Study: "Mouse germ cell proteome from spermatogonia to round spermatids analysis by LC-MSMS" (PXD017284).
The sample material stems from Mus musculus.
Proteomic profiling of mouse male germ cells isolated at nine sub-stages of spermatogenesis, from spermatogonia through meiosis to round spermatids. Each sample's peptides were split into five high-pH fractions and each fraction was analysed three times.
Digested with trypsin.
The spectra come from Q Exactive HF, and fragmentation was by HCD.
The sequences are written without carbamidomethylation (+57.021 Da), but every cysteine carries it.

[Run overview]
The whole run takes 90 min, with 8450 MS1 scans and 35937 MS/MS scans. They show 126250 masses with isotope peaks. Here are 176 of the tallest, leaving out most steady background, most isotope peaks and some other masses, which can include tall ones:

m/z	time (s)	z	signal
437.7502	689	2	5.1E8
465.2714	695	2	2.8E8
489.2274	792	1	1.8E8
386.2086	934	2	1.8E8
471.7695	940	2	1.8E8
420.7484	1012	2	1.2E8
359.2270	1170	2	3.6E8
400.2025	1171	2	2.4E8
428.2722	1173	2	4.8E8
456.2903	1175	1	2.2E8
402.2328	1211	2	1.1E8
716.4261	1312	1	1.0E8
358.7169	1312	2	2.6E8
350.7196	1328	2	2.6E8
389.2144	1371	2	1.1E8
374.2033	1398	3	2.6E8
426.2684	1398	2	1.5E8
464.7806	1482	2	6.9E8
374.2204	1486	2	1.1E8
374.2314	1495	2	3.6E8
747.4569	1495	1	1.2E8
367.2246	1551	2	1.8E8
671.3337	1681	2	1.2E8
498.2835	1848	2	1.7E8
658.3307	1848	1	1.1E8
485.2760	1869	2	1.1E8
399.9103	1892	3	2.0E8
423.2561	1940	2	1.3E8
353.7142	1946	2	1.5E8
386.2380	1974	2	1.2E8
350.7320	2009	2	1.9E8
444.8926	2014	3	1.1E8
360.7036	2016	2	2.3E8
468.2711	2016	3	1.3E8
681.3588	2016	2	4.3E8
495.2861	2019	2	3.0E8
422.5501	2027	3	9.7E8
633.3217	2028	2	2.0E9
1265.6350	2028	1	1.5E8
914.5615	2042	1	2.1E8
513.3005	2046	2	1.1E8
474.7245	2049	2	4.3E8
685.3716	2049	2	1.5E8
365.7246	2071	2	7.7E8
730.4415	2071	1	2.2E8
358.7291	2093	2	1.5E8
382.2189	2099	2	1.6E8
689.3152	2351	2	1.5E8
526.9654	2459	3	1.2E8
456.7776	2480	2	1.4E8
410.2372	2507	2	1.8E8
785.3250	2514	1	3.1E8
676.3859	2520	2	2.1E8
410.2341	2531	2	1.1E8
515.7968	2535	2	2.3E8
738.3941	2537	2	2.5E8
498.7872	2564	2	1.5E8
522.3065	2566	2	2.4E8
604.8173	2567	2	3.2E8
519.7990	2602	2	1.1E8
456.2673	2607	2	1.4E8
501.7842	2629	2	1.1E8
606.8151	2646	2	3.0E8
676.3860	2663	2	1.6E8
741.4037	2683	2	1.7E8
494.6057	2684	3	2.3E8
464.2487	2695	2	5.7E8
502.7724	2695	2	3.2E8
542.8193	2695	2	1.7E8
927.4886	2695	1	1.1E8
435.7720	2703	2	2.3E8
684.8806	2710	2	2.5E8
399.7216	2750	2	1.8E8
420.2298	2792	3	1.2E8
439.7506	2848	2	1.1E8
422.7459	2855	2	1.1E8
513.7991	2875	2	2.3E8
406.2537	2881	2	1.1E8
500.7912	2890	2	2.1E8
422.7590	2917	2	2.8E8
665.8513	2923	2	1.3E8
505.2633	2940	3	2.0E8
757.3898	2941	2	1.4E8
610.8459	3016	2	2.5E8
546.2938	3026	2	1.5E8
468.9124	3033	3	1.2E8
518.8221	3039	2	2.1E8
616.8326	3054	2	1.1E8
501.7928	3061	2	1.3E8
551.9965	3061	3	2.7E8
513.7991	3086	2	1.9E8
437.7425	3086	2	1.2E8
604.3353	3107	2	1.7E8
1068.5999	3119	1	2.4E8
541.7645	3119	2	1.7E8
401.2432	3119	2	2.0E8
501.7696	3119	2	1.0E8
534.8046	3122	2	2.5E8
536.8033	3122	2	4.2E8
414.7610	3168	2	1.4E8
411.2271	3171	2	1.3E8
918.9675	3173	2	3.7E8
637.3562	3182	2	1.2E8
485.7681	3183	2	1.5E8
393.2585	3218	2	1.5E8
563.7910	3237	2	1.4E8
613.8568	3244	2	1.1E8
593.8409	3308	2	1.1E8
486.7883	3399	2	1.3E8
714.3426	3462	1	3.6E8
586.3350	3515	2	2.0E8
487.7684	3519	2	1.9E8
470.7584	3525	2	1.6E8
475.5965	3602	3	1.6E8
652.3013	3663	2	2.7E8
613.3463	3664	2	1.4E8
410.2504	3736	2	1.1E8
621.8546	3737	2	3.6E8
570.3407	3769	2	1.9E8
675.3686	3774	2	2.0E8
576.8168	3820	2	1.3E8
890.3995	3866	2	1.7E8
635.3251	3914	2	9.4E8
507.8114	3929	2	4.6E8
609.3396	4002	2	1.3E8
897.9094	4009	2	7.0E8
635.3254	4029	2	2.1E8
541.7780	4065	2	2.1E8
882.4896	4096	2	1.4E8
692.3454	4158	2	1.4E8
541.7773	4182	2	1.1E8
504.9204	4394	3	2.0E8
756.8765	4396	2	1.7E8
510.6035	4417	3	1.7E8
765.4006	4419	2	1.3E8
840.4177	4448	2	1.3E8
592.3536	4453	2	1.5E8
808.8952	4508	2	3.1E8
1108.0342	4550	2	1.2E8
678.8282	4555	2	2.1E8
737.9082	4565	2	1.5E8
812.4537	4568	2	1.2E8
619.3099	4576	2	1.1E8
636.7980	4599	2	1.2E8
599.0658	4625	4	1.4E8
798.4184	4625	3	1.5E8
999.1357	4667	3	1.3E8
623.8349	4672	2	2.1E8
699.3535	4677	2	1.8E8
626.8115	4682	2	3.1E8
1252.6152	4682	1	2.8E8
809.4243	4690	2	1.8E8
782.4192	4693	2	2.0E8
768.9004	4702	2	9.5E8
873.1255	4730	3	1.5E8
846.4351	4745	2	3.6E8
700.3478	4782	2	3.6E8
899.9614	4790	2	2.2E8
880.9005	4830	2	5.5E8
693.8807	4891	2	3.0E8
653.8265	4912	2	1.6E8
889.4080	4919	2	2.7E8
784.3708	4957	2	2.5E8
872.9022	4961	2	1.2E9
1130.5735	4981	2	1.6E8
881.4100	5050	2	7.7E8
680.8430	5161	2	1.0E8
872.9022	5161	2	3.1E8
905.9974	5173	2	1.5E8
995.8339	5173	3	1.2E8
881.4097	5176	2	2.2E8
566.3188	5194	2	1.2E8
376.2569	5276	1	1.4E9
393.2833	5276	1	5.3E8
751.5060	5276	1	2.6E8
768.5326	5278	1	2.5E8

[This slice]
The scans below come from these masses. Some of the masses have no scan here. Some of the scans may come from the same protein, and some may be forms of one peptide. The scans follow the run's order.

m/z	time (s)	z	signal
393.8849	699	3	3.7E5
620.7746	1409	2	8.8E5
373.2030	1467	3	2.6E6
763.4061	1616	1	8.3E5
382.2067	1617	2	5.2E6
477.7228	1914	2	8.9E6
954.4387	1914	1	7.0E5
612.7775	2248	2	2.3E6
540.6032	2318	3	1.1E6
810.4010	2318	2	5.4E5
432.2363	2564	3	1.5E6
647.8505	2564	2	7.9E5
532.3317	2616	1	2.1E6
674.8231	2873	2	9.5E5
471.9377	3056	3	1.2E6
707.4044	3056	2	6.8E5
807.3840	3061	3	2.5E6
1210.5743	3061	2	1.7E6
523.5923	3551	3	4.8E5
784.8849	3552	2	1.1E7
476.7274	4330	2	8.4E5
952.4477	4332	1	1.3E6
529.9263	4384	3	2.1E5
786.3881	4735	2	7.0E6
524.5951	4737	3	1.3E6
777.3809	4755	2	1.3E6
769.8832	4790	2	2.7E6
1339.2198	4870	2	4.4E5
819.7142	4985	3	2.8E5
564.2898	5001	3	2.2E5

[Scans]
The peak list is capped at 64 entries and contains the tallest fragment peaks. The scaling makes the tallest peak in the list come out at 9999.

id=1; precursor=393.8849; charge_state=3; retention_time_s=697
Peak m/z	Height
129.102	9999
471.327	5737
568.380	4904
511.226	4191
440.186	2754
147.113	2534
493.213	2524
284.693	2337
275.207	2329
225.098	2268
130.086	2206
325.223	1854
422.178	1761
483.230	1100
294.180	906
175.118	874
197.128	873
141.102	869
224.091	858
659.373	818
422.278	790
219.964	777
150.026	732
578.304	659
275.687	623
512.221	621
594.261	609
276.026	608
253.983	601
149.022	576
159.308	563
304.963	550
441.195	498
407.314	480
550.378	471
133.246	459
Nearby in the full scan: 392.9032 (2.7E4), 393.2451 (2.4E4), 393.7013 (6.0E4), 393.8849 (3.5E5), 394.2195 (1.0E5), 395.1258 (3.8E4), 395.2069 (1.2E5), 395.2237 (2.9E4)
Top hit: HSGTGATPPVKK, confident
Protein: Paired amphipathic helix protein Sin3a (Sin3a, Q60520)
Interpreted peaks: y1 147.113; y2 275.207; y4 471.327; y5 568.380; y5^2+ 284.693; b2 225.098; b5 440.186; b6 511.226; y1-18 129.102; y1-17 130.086; b5-18 422.178; b6-18 493.213; b7-18 594.261; a6 483.230; internal PV 197.128; internal PPV 294.180; internal PVK 325.223; internal PPVK 422.278

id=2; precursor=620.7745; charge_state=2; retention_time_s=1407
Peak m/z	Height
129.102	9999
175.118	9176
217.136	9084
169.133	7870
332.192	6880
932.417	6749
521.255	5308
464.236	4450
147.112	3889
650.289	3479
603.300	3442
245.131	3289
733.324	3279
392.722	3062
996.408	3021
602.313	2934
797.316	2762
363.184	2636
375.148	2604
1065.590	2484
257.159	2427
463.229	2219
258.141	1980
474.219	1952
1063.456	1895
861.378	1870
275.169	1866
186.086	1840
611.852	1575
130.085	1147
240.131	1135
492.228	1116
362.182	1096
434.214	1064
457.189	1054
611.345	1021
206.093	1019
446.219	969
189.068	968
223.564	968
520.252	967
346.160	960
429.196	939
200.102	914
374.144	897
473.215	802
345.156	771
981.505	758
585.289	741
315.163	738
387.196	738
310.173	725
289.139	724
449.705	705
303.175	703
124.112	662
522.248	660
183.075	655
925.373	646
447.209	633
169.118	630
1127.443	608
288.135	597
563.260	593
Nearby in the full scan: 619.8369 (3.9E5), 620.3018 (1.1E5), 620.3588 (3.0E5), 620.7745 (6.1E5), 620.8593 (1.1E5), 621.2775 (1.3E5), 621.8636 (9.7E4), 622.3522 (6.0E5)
Top hit: IMAQM(+15.99)SEMQR, confident
Protein: E3 ubiquitin-protein ligase UBR2 (Ubr2, Q6WKZ8)
Interpreted peaks: y1 175.118; y2 303.175; y3 434.214; y4 563.260; y5 650.289; y6 797.316; y7 925.373; y8 996.408; y9 1127.443; b2 245.131; y6-64 733.324; y7-64 861.378; y8-64 932.417; y9-64 1063.456; a2 217.136

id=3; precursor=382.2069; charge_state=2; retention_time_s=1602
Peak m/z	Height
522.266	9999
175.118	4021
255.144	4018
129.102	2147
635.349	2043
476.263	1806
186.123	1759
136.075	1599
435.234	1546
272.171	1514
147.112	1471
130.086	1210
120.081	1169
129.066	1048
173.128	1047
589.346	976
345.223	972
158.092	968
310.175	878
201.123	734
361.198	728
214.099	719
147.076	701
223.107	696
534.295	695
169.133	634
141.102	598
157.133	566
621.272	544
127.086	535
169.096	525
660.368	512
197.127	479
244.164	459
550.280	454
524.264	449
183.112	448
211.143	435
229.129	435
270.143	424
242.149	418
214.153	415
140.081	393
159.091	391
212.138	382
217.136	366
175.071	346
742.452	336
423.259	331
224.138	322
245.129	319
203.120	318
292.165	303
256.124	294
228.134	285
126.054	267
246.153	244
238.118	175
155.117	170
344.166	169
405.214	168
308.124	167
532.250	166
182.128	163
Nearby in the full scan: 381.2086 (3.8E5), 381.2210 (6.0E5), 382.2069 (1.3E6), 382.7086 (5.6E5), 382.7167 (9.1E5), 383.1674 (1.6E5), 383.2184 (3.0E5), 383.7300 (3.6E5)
Top hit: GAISYPR, fairly confident
Protein: E3 ubiquitin-protein ligase UBR2 (Ubr2, Q6WKZ8)
Interpreted peaks: y1 175.118; y2 272.171; y3 435.234; y4 522.266; y5 635.349; b2 129.066; b3 242.149; y1-17 158.092; y2-17 255.144; b3-18 224.138; a3 214.153; internal IS-28 173.128; internal IS-18 183.112; internal IS 201.123; imm Y 136.075

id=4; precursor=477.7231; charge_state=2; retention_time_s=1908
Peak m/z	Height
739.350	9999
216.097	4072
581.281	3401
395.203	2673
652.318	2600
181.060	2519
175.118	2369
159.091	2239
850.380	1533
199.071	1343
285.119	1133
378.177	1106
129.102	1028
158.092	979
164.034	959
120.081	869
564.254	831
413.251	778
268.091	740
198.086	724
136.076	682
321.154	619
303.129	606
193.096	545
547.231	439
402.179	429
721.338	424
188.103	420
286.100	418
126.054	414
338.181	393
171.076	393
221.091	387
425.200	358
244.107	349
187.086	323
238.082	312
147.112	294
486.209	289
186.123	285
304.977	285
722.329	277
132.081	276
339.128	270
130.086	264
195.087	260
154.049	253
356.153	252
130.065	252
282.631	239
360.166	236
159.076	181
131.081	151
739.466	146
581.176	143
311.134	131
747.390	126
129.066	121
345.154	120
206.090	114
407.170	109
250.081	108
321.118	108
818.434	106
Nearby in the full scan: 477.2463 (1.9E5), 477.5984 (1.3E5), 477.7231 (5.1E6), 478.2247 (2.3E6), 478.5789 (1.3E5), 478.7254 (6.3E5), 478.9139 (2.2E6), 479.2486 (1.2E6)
Top hit: SQSAWGYR, confident
Protein: Spermatogenesis-associated protein 22 (Spata22, Q5SV06)
Interpreted peaks: y1 175.118; y2 338.181; y3 395.203; y4 581.281; y5 652.318; y6 739.350; b2 216.097; b3 303.129; y1-17 158.092; y2-17 321.154; y3-17 378.177; y4-17 564.254; y4-17^2+ 282.631; y6-18 721.338; y6-17 722.329; y7-17 850.380; y7-18^2+ 425.200; b2-18 198.086; b2-17 199.071; b3-18 285.119; b3-17 286.100; b4-18 356.153; a2 188.103; internal SA-28 131.081; internal SA 159.076; internal GY-28 193.096; internal GY 221.091; internal WG 244.107; internal SAW 345.154; internal SAWG 402.179; internal WGY 407.170; imm Y 136.076; imm W 159.091

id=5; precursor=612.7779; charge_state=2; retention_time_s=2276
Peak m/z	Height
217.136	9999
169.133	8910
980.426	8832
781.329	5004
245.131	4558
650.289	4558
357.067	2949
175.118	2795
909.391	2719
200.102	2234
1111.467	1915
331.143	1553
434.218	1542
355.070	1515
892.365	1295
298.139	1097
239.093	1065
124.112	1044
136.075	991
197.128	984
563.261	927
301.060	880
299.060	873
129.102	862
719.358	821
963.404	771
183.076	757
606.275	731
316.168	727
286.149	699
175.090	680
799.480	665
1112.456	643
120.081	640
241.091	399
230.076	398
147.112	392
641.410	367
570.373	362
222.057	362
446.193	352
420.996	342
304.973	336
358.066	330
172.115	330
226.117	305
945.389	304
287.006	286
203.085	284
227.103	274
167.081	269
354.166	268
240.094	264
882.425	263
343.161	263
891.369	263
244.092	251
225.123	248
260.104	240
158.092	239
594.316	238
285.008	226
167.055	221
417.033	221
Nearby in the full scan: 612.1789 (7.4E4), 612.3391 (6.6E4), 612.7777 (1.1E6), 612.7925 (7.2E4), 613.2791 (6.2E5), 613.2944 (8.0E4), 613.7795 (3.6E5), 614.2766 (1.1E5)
Compared with scan 2, this peptide measures about 15.99 Da lighter. The peaks in common include scan 2's b2, y1, y3, y4 and y5. Shifted by that mass: that scan's y6 to 781.329, y7 to 909.391, y8 to 980.426, y9 to 1111.467.
Top hit: IMAQMSEMQR, confident
Protein: E3 ubiquitin-protein ligase UBR2 (Ubr2, Q6WKZ8)
Interpreted peaks: y1 175.118; y3 434.218; y4 563.261; y5 650.289; y6 781.329; y7 909.391; y8 980.426; y9 1111.467; b2 245.131; b3 316.168; y1-17 158.092; y2-17 286.149; y7-18 891.369; y7-17 892.365; y7-18^2+ 446.193; y8-17 963.404; a2 217.136; internal MA-28 175.090; internal AQ 200.102; internal MA 203.085; internal QM 260.104; internal MAQ 331.143

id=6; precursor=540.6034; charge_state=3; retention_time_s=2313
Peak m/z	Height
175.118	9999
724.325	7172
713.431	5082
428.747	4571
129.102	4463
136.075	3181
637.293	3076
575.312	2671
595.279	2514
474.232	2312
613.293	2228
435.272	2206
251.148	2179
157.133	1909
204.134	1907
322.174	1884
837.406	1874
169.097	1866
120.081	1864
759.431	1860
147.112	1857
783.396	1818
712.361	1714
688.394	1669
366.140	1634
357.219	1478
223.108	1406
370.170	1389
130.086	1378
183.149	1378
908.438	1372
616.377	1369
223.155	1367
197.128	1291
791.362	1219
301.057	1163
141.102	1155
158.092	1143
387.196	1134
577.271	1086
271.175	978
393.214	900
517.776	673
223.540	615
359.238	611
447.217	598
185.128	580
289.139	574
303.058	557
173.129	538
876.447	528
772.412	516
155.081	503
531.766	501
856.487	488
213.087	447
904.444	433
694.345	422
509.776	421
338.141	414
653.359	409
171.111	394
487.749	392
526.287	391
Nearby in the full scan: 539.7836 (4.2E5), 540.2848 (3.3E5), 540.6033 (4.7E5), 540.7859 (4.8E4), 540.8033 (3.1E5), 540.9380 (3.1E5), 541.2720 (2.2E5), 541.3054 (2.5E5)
Top hit: HLSSSTVAISYSPDR, confident
Protein: MAP7 domain-containing protein 2 (Map7d2, A2AG50)
Interpreted peaks: y1 175.118; y3 387.196; y4 474.232; y5 637.293; y6 724.325; y7 837.406; y8 908.438; b2 251.148; b6 613.293; b7 712.361; b8 783.396; y1-17 158.092; y3-17 370.170; b6-18 595.279; b7-18 694.345; a2 223.155; internal AI-28 157.133; internal VA 171.111; internal AI 185.128; internal PD 213.087; imm Y 136.075

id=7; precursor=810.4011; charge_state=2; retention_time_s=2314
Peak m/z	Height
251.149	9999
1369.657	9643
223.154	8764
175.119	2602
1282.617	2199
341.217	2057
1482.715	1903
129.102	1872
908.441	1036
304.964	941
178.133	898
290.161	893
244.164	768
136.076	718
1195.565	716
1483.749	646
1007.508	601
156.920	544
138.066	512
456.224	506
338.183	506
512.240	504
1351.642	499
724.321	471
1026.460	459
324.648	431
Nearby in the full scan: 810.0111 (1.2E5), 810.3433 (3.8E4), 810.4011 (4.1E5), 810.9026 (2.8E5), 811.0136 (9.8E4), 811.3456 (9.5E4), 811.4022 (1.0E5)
The same neutral mass as scan 6, in a different charge state and at about the same time. Shared peaks include scan 6's b2, y1, y6 and y8.
Top hit: HLSSSTVAISYSPDR, confident
Protein: MAP7 domain-containing protein 2 (Map7d2, A2AG50)
Interpreted peaks: y1 175.119; y6 724.321; y8 908.441; y9 1007.508; y11 1195.565; y12 1282.617; y13 1369.657; y14 1482.715; b2 251.149; b3 338.183; b5 512.240; y4-18 456.224; y13-18 1351.642; a2 223.154; imm Y 136.076

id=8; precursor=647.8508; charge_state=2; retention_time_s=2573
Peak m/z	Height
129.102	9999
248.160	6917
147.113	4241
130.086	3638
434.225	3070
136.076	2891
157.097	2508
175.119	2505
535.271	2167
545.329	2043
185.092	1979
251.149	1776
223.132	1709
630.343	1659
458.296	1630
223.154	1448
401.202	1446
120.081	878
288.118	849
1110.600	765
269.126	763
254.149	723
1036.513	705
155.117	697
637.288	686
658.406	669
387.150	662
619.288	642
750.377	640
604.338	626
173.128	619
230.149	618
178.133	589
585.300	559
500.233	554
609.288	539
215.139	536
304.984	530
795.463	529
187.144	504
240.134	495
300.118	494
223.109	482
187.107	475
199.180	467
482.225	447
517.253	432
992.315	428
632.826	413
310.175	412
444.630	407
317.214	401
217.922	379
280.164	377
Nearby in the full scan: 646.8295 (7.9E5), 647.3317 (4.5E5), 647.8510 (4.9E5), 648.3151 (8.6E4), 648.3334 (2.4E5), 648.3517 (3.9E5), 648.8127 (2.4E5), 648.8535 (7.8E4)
Top hit: SPSDLHISPLTK, confident
Protein: Protein Wiz (Wiz, O88286)
Interpreted peaks: y1 147.113; y2 248.160; y4 458.296; y5 545.329; y6 658.406; y7 795.463; y10 1110.600; y11^2+ 604.338; b2 185.092; b4 387.150; b5 500.233; b6 637.288; b7 750.377; y1-18 129.102; y1-17 130.086; y2-18 230.149; b5-18 482.225; b6-18 619.288; a2 157.097; internal LT-28 187.144; internal LT 215.139; internal LH-28 223.154; internal LH 251.149; internal PSD 300.118

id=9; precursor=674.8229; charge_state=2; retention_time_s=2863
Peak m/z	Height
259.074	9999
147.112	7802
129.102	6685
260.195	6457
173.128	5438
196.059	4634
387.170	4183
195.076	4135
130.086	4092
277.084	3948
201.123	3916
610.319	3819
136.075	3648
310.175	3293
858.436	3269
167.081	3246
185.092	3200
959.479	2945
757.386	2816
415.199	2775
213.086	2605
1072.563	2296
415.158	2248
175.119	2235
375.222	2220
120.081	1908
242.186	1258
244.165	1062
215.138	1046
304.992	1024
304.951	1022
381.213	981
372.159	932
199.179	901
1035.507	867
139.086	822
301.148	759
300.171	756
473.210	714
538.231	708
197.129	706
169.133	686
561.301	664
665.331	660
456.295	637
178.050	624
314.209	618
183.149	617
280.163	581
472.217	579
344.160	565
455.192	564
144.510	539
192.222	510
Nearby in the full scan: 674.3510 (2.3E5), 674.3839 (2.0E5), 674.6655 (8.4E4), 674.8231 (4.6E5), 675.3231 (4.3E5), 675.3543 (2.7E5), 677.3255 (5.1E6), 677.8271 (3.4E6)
Top hit: EM(+15.99)LTTFGTAAYK, confident
Protein: E3 ubiquitin-protein ligase UBR2 (Ubr2, Q6WKZ8)
Interpreted peaks: y1 147.112; y2 310.175; y3 381.213; y6 610.319; y7 757.386; y8 858.436; y9 959.479; y10 1072.563; b2 277.084; y1-18 129.102; y1-17 130.086; b2-64 213.086; b2-18 259.074; b3-18 372.159; internal LT-18 197.129; internal LT 215.138; internal GTAA 301.148; imm F 120.081; imm Y 136.075

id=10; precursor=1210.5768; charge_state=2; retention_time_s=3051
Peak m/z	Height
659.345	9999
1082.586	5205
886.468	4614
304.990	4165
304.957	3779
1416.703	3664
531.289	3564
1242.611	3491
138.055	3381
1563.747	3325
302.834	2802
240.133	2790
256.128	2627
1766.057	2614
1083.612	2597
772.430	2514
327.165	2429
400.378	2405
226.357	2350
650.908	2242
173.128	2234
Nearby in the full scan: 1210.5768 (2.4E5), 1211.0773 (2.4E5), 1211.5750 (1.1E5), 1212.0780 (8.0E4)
Top hit: TVSPAANSEFSSCPVNLGAQQQK, fairly confident
Protein: Spermatogenesis-associated protein 22 (Spata22, Q5SV06)
Interpreted peaks: y4 531.289; y6 659.345; y7 772.430; y8 886.468; y10 1082.586; y11 1242.611; y13 1416.703; y14 1563.747; a2 173.128; internal PAA 240.133; internal SPA 256.128; internal SPAA 327.165

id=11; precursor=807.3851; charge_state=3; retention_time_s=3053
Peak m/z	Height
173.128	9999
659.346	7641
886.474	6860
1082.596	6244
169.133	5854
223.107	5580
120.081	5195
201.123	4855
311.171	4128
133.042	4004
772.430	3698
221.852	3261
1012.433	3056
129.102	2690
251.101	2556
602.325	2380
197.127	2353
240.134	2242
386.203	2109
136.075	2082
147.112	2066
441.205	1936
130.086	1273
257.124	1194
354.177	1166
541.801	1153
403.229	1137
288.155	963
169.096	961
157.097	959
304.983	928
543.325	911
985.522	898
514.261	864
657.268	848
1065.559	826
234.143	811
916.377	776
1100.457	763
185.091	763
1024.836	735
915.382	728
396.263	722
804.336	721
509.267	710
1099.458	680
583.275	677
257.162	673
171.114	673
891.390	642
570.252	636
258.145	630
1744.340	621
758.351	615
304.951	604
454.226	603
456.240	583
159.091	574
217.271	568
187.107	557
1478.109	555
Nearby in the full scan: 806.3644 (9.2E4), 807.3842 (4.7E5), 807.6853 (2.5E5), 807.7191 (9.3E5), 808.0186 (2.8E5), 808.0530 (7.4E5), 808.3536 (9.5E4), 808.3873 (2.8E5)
Same neutral mass as scan 10, in a different charge state and at about the same time. The peaks in common include scan 10's y6, y7, y8 and y10.
Top hit: TVSPAANSEFSSCPVNLGAQQQK, fairly confident
Protein: Spermatogenesis-associated protein 22 (Spata22, Q5SV06)
Interpreted peaks: y1 147.112; y3 403.229; y5 602.325; y6 659.346; y7 772.430; y8 886.474; y10 1082.596; y10^2+ 541.801; b2 201.123; b3 288.155; b5 456.240; y1-18 129.102; y1-17 130.086; y2-18 257.162; y2-17 258.145; y3-17 386.203; y4-17 514.261; y10-17 1065.559; b6-18 509.267; a2 173.128; internal SP-28 157.097; internal PA 169.096; internal PV-28 169.133; internal LG 171.114; internal SP 185.091; internal VS 187.107; internal PV 197.127; internal PAA 240.134; internal QQ 257.124; internal PVN 311.171; internal PAAN 354.177; internal PAANS 441.205; internal PAANSE 570.252; imm F 120.081; imm C(cam) 133.042

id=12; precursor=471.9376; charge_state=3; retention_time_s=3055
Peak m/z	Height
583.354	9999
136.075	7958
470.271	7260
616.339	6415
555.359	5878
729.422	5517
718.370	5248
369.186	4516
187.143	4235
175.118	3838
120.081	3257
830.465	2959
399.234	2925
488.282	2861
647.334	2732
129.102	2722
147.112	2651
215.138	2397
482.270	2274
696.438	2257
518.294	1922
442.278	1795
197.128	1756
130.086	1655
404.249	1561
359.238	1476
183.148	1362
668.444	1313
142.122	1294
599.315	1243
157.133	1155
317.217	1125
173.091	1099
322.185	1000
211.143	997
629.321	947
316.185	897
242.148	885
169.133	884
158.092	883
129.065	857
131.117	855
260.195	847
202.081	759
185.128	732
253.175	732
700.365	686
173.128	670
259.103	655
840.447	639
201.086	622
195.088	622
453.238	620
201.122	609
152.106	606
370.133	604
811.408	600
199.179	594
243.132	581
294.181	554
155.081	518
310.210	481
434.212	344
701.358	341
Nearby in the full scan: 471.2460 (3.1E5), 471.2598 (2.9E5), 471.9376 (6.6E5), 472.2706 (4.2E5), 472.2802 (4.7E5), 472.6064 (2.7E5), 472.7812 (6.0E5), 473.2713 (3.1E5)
Top hit: RLEALLAENSGLK, confident
Protein: Cyclic AMP-dependent transcription factor ATF-6 beta (Atf6b, O35451)
Interpreted peaks: y1 147.112; y2 260.195; y3 317.217; y4 404.249; y5 518.294; y6 647.334; y7 718.370; b3 399.234; b4 470.271; b5 583.354; b6 696.438; y1-18 129.102; y1-17 130.086; y6-18 629.321; y7-18 700.365; a4 442.278; a5 555.359; a6 668.444; internal NSG 259.103

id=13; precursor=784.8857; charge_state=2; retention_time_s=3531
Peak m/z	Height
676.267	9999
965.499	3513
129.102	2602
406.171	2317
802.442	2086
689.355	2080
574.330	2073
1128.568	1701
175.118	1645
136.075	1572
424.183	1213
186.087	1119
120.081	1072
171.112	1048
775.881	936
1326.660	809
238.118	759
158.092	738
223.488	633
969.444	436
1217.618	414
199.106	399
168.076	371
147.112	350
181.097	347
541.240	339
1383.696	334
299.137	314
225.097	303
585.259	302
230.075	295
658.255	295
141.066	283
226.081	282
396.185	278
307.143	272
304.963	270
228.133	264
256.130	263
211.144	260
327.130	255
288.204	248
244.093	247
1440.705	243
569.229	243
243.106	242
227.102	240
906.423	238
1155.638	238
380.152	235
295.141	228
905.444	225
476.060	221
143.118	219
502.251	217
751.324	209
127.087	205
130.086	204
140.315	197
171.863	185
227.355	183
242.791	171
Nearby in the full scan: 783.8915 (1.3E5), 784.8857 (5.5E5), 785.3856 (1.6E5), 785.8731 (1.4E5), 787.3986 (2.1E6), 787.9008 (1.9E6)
Top hit: QGGPTYYIDTNALR, confident
Protein: Actin-like protein 6A (Actl6a, Q9Z2N8)
Interpreted peaks: y1 175.118; y2 288.204; y5 574.330; y6 689.355; y7 802.442; y8 965.499; y9 1128.568; y11 1326.660; y12 1383.696; y13 1440.705; b2 186.087; b3 243.106; b2-18 168.076; b3-18 225.097; b3-17 226.081; b5-17 424.183; a2 158.092; parent-18^2+ 775.881; internal PT-28 171.112; internal PT-18 181.097; internal PT 199.106; internal GPT-18 238.118; internal GPT 256.130; imm Y 136.075

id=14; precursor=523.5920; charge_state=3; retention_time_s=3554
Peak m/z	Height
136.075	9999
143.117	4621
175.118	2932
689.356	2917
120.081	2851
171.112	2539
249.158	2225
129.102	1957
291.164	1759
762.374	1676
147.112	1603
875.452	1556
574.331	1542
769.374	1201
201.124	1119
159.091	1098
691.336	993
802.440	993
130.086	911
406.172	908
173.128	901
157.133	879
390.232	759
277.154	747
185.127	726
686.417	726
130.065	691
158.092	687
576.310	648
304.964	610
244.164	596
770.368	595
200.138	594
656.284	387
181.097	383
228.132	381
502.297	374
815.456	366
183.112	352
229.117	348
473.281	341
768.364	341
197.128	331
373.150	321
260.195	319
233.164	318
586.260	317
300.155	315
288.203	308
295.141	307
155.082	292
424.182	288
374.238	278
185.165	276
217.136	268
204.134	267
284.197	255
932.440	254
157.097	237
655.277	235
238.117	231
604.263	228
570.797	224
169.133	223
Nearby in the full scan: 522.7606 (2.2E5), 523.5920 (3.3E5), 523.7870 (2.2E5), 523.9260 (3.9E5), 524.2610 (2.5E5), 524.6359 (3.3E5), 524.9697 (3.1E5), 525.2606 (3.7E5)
Same neutral mass as scan 13, at another charge and at about the same time. Recurring here: scan 13's y1, y2, y5, y6 and y7.
Top hit: QGGPTYYIDTNALR, confident
Protein: Actin-like protein 6A (Actl6a, Q9Z2N8)
Interpreted peaks: y1 175.118; y2 288.203; y4 473.281; y5 574.331; y6 689.356; y7 802.440; b6 604.263; b5-17 424.182; b6-18 586.260; a2 158.092; imm Y 136.075

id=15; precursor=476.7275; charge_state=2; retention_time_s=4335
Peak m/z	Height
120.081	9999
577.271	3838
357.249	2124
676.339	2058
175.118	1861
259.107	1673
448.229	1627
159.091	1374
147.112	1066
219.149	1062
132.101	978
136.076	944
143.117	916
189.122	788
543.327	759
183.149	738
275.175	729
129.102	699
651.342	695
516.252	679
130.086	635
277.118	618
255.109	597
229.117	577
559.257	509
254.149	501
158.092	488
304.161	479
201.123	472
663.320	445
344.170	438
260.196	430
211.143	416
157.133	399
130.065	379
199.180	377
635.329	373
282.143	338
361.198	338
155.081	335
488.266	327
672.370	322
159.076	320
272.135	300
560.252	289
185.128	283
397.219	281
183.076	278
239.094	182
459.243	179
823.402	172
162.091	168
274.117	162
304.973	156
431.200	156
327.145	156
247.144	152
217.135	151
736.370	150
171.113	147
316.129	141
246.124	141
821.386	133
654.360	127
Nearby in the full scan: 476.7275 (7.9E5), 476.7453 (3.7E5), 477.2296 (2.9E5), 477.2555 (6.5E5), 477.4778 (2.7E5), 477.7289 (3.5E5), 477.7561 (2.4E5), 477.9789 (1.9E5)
Top hit: (+42.01)-SFVESWR, confident
Protein: ADP-ribosylation factor-like protein 6-interacting protein 6 (Arl6ip6, Q8BH07)
Interpreted peaks: y1 175.118; y2 361.198; y3 448.229; y4 577.271; y5 676.339; y6 823.402; b2 277.118; y1-17 158.092; y2-17 344.170; y3-17 431.200; y4-18 559.257; b2-18 259.107; internal VE-28 201.123; internal FV-28 219.149; internal VE 229.117; internal SW-28 246.124; internal FV 247.144; internal SW 274.117; imm F 120.081; imm W 159.091

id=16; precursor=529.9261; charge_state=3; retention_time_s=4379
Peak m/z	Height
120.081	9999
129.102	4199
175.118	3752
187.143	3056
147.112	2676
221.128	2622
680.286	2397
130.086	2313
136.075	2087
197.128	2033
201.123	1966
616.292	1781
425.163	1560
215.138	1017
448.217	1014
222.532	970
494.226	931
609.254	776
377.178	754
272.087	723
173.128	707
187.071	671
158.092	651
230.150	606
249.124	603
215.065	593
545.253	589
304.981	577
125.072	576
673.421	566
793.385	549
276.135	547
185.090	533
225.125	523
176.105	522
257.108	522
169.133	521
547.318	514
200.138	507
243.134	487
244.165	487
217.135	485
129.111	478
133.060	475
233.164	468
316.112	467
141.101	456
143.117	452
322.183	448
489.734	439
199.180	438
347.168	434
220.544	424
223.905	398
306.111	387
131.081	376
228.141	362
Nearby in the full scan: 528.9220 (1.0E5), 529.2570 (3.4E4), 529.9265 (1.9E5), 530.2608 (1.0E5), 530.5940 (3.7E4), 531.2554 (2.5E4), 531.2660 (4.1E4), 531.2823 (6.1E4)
Top hit: TFQAFVTIADAEM(+15.99)K, confident
Protein: Spermatogenesis-associated protein 22 (Spata22, Q5SV06)
Interpreted peaks: y1 147.112; y4 494.226; y5 609.254; y6 680.286; y7 793.385; b2 249.124; b3 377.178; b4 448.217; y1-18 129.102; y1-17 130.086; y2-64 230.150; y2-18 276.135; y5-64 545.253; y6-64 616.292; a2 221.128; internal DAE 316.112; internal FQA 347.168; imm F 120.081

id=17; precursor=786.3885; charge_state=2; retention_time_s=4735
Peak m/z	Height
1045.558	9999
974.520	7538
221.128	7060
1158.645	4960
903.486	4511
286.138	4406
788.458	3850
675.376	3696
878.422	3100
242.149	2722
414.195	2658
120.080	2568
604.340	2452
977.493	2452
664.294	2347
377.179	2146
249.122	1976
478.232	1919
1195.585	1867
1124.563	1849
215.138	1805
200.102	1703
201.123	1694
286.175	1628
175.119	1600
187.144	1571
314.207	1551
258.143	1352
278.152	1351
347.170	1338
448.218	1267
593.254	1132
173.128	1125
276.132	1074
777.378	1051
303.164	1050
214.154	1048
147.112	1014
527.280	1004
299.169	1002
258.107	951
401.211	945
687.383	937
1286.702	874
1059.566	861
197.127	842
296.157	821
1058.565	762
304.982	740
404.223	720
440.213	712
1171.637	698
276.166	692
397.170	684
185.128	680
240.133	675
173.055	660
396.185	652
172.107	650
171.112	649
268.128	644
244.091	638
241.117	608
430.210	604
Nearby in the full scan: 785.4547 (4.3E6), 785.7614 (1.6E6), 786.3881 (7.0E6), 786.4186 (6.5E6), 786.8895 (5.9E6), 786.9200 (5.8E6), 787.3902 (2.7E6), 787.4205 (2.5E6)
Against scan 16, the neutral mass is about 15.99 Da lighter. Shared peaks include that scan's b2, b3, b4 and y1. Moved by the same mass: that scan's y4 to 478.232, y5 to 593.254, y6 to 664.294, y7 to 777.378.
Top hit: TFQAFVTIADAEMK, confident
Protein: Spermatogenesis-associated protein 22 (Spata22, Q5SV06)
Interpreted peaks: y1 147.112; y2 278.152; y4 478.232; y5 593.254; y6 664.294; y7 777.378; y8 878.422; y9 977.493; y10 1124.563; y11 1195.585; b2 249.122; b3 377.179; b4 448.218; b4-18 430.210; a2 221.128; internal ADA 258.107; internal TIA 286.175; internal VTI 314.207; internal FQA 347.170; imm F 120.080

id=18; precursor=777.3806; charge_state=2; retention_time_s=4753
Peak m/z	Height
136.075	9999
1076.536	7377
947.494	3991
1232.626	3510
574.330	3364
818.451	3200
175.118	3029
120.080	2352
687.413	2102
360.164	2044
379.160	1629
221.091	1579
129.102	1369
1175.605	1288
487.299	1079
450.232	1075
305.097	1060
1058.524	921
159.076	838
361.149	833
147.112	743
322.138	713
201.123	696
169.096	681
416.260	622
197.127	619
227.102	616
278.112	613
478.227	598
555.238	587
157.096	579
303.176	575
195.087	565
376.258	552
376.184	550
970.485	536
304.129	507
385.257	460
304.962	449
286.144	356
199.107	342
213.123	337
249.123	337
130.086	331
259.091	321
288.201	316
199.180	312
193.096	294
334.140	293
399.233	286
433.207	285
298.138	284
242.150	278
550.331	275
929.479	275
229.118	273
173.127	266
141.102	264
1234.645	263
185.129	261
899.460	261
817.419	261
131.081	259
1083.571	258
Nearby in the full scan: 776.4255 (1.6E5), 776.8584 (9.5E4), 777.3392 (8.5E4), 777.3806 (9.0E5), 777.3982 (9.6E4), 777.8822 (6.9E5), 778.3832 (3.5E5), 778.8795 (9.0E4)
Top hit: TGYGVEEMISALQR, confident
Protein: Nitric oxide-associated protein 1 (Noa1, Q9JJG9)
Interpreted peaks: y1 175.118; y2 303.176; y3 416.260; y4 487.299; y5 574.330; y6 687.413; y7 818.451; y8 947.494; y9 1076.536; y10 1175.605; y11 1232.626; b2 159.076; b3 322.138; b4 379.160; b5 478.227; y3-17 399.233; y8-18 929.479; y9-18 1058.524; b3-18 304.129; b4-18 361.149; a2 131.081; a5 450.232; internal GV-28 129.102; internal GV 157.096; internal IS-28 173.127; internal AL 185.129; internal GY-28 193.096; internal IS 201.123; internal GY 221.091; internal VE 229.118; internal LQ 242.150; internal EE 259.091; internal GYG 278.112; imm Y 136.075

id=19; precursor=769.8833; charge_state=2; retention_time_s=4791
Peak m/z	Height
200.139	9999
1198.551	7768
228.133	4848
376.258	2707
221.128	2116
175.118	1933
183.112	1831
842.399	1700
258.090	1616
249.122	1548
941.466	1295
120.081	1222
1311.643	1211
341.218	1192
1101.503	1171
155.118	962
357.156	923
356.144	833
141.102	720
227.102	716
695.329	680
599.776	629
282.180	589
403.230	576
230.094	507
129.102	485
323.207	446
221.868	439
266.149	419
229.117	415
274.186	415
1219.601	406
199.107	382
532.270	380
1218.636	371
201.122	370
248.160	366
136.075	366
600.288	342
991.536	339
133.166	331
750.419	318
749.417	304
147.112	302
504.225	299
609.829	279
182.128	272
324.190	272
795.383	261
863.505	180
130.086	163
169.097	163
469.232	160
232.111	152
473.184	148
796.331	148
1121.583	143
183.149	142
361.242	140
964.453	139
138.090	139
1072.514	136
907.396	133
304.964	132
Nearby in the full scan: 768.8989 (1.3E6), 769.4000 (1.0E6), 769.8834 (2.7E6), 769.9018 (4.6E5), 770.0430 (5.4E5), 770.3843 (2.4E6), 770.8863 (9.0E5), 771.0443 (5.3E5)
Top hit: NILPCVFYEIDR, confident
Protein: Spermatogenesis-associated protein 22 (Spata22, Q5SV06)
Interpreted peaks: y1 175.118; y3 403.230; y4 532.270; y5 695.329; y6 842.399; y7 941.466; y8 1101.503; y9 1198.551; y9^2+ 599.776; y10 1311.643; b2 228.133; b3 341.218; b3-18 323.207; b3-17 324.190; a2 200.139; internal ID-28 201.122; internal ID 229.117; internal PC-28 230.094; internal PC 258.090; internal PCV 357.156; internal PCVF 504.225; internal PCVFYE 796.331; imm F 120.081; imm Y 136.075

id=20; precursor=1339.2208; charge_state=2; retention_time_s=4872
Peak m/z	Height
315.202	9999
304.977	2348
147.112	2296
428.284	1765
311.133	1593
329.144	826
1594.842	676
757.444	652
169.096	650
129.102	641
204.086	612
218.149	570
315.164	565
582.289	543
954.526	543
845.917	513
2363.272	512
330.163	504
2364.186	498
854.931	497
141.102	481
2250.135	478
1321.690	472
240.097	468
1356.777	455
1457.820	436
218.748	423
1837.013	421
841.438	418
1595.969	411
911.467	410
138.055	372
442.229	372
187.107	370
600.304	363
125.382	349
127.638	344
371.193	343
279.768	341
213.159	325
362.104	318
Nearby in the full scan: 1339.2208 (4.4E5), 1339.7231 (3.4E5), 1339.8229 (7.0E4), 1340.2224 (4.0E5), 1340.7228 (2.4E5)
Top hit: EQALSALQLEHTSTQALVSELLPAK, confident
Protein: Nuclear mitotic apparatus protein 1 (Numa1, E9Q7G0)
Interpreted peaks: y1 147.112; y2 218.149; y3 315.202; y4 428.284; y7 757.444; y13 1356.777; y14 1457.820; y17 1837.013; b3 329.144; b4 442.229; b6 600.304; b8 841.438; b9 954.526; b12 1321.690; b16^2+ 854.931; b17^2+ 911.467; b21 2250.135; b22 2363.272; y1-18 129.102; b2-18 240.097; b3-18 311.133; b6-18 582.289; b16-18^2+ 845.917; internal PA-28 141.102; internal PA 169.096; internal VS 187.107; internal LV 213.159; internal SEL 330.163; internal QLE 371.193

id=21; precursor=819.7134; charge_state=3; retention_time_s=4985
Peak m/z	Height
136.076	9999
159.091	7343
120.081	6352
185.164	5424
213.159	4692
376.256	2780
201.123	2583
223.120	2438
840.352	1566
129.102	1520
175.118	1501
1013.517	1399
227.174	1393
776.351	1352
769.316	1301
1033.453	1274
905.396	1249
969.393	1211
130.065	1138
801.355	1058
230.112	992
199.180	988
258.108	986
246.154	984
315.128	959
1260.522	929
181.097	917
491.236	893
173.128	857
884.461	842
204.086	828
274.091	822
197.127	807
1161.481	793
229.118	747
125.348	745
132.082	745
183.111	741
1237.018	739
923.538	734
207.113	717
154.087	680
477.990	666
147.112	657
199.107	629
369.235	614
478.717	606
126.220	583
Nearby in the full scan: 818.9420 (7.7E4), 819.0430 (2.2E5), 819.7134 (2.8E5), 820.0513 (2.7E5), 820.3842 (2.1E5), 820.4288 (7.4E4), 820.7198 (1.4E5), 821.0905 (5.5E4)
Top hit: LVVTQEDVELAYQEAMM(+15.99)NMAR, tentative; else LVVTQEDVELAYQEAM(+15.99)MNMAR, tentative
Positional isomers that this scan does not fully resolve.
Protein: Selenide, water dikinase 1 (Sephs1, Q8BH69)
Interpreted peaks under the best match: y1 175.118; y2 246.154; y4 491.236; y6 769.316; y7 840.352; y8 969.393; y10 1260.522; b2 213.159; b8 884.461; b9 1013.517; y7-64 776.351; y8-64 905.396; y9-64 1033.453; a2 185.164; imm Y 136.076

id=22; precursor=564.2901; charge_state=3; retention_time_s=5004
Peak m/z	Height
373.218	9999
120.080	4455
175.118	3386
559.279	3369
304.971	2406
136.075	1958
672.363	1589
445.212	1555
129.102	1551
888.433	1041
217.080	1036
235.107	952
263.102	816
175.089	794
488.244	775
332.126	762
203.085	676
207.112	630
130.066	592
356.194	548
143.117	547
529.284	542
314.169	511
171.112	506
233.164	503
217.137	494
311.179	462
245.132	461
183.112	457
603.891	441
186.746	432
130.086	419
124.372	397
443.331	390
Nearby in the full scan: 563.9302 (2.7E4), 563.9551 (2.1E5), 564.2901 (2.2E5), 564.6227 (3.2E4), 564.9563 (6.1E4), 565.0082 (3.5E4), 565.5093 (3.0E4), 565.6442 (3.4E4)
Top hit: MAELMLLSEIADPTR selected as M+1, confident
Protein: Cyclic AMP-dependent transcription factor ATF-6 beta (Atf6b, O35451)
Interpreted peaks: y1 175.118; y3 373.218; y4 488.244; y5 559.279; y6 672.363; y8 888.433; b2 203.085; b3 332.126; b4 445.212; y3-17 356.194; a2 175.089; internal SE 217.080; internal LM-28 217.137; internal LM 245.132; internal AEL 314.169

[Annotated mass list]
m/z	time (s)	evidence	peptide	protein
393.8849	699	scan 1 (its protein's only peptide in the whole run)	HSGTGATPPVKK	Sin3a (rests on one peptide)
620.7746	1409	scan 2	IMAQM(+15.99)SEMQR	Ubr2
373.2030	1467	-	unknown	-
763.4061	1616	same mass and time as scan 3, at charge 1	GAISYPR	Ubr2
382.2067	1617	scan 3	GAISYPR	Ubr2
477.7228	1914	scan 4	SQSAWGYR	Spata22
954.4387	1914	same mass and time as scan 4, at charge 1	SQSAWGYR	Spata22
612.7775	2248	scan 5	IMAQMSEMQR	Ubr2
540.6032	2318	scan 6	HLSSSTVAISYSPDR	Map7d2
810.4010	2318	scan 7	HLSSSTVAISYSPDR	Map7d2
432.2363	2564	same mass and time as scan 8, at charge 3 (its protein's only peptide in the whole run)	SPSDLHISPLTK	Wiz (rests on one peptide)
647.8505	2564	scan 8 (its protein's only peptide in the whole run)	SPSDLHISPLTK	Wiz (rests on one peptide)
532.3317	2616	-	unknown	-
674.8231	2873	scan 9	EM(+15.99)LTTFGTAAYK	Ubr2
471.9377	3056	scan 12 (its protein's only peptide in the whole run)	RLEALLAENSGLK	Atf6b (rests on one peptide)
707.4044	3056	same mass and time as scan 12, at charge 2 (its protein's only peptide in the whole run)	RLEALLAENSGLK	Atf6b (rests on one peptide)
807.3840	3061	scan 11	TVSPAANSEFSSCPVNLGAQQQK	Spata22
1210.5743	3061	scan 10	TVSPAANSEFSSCPVNLGAQQQK	Spata22
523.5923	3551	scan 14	QGGPTYYIDTNALR	Actl6a
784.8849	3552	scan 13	QGGPTYYIDTNALR	Actl6a
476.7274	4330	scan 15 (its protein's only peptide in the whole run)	(+42.01)-SFVESWR	Arl6ip6 (rests on one peptide)
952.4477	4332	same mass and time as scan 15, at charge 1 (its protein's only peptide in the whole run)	(+42.01)-SFVESWR	Arl6ip6 (rests on one peptide)
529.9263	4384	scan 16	TFQAFVTIADAEM(+15.99)K	Spata22
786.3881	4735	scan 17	TFQAFVTIADAEMK	Spata22
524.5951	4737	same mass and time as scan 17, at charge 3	TFQAFVTIADAEMK	Spata22
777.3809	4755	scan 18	TGYGVEEMISALQR	Noa1
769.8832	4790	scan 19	NILPCVFYEIDR	Spata22
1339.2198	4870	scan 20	EQALSALQLEHTSTQALVSELLPAK	Numa1
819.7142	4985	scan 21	LVVTQEDVELAYQEAMM(+15.99)NMAR (site uncertain)	Sephs1
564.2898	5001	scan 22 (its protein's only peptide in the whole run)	MAELMLLSEIADPTR selected as M+1	Atf6b (rests on one peptide)

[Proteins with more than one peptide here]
- Scans 2, 3, 5 and 9: 3 peptides of E3 ubiquitin-protein ligase UBR2 (Ubr2, Q6WKZ8). These scans cover residues 1045-1054, 1303-1314 and 1589-1595 of its 1755 residues.
- Scans 4, 10, 11, 16, 17 and 19: 4 peptides of Spermatogenesis-associated protein 22 (Spata22, Q5SV06). These scans cover residues 105-112, 131-153, 286-297 and 336-349 of its 358 residues.
- Scans 12 and 22: 2 peptides of Cyclic AMP-dependent transcription factor ATF-6 beta (Atf6b, O35451). These scans cover residues 1-15 and 374-386 of its 699 residues.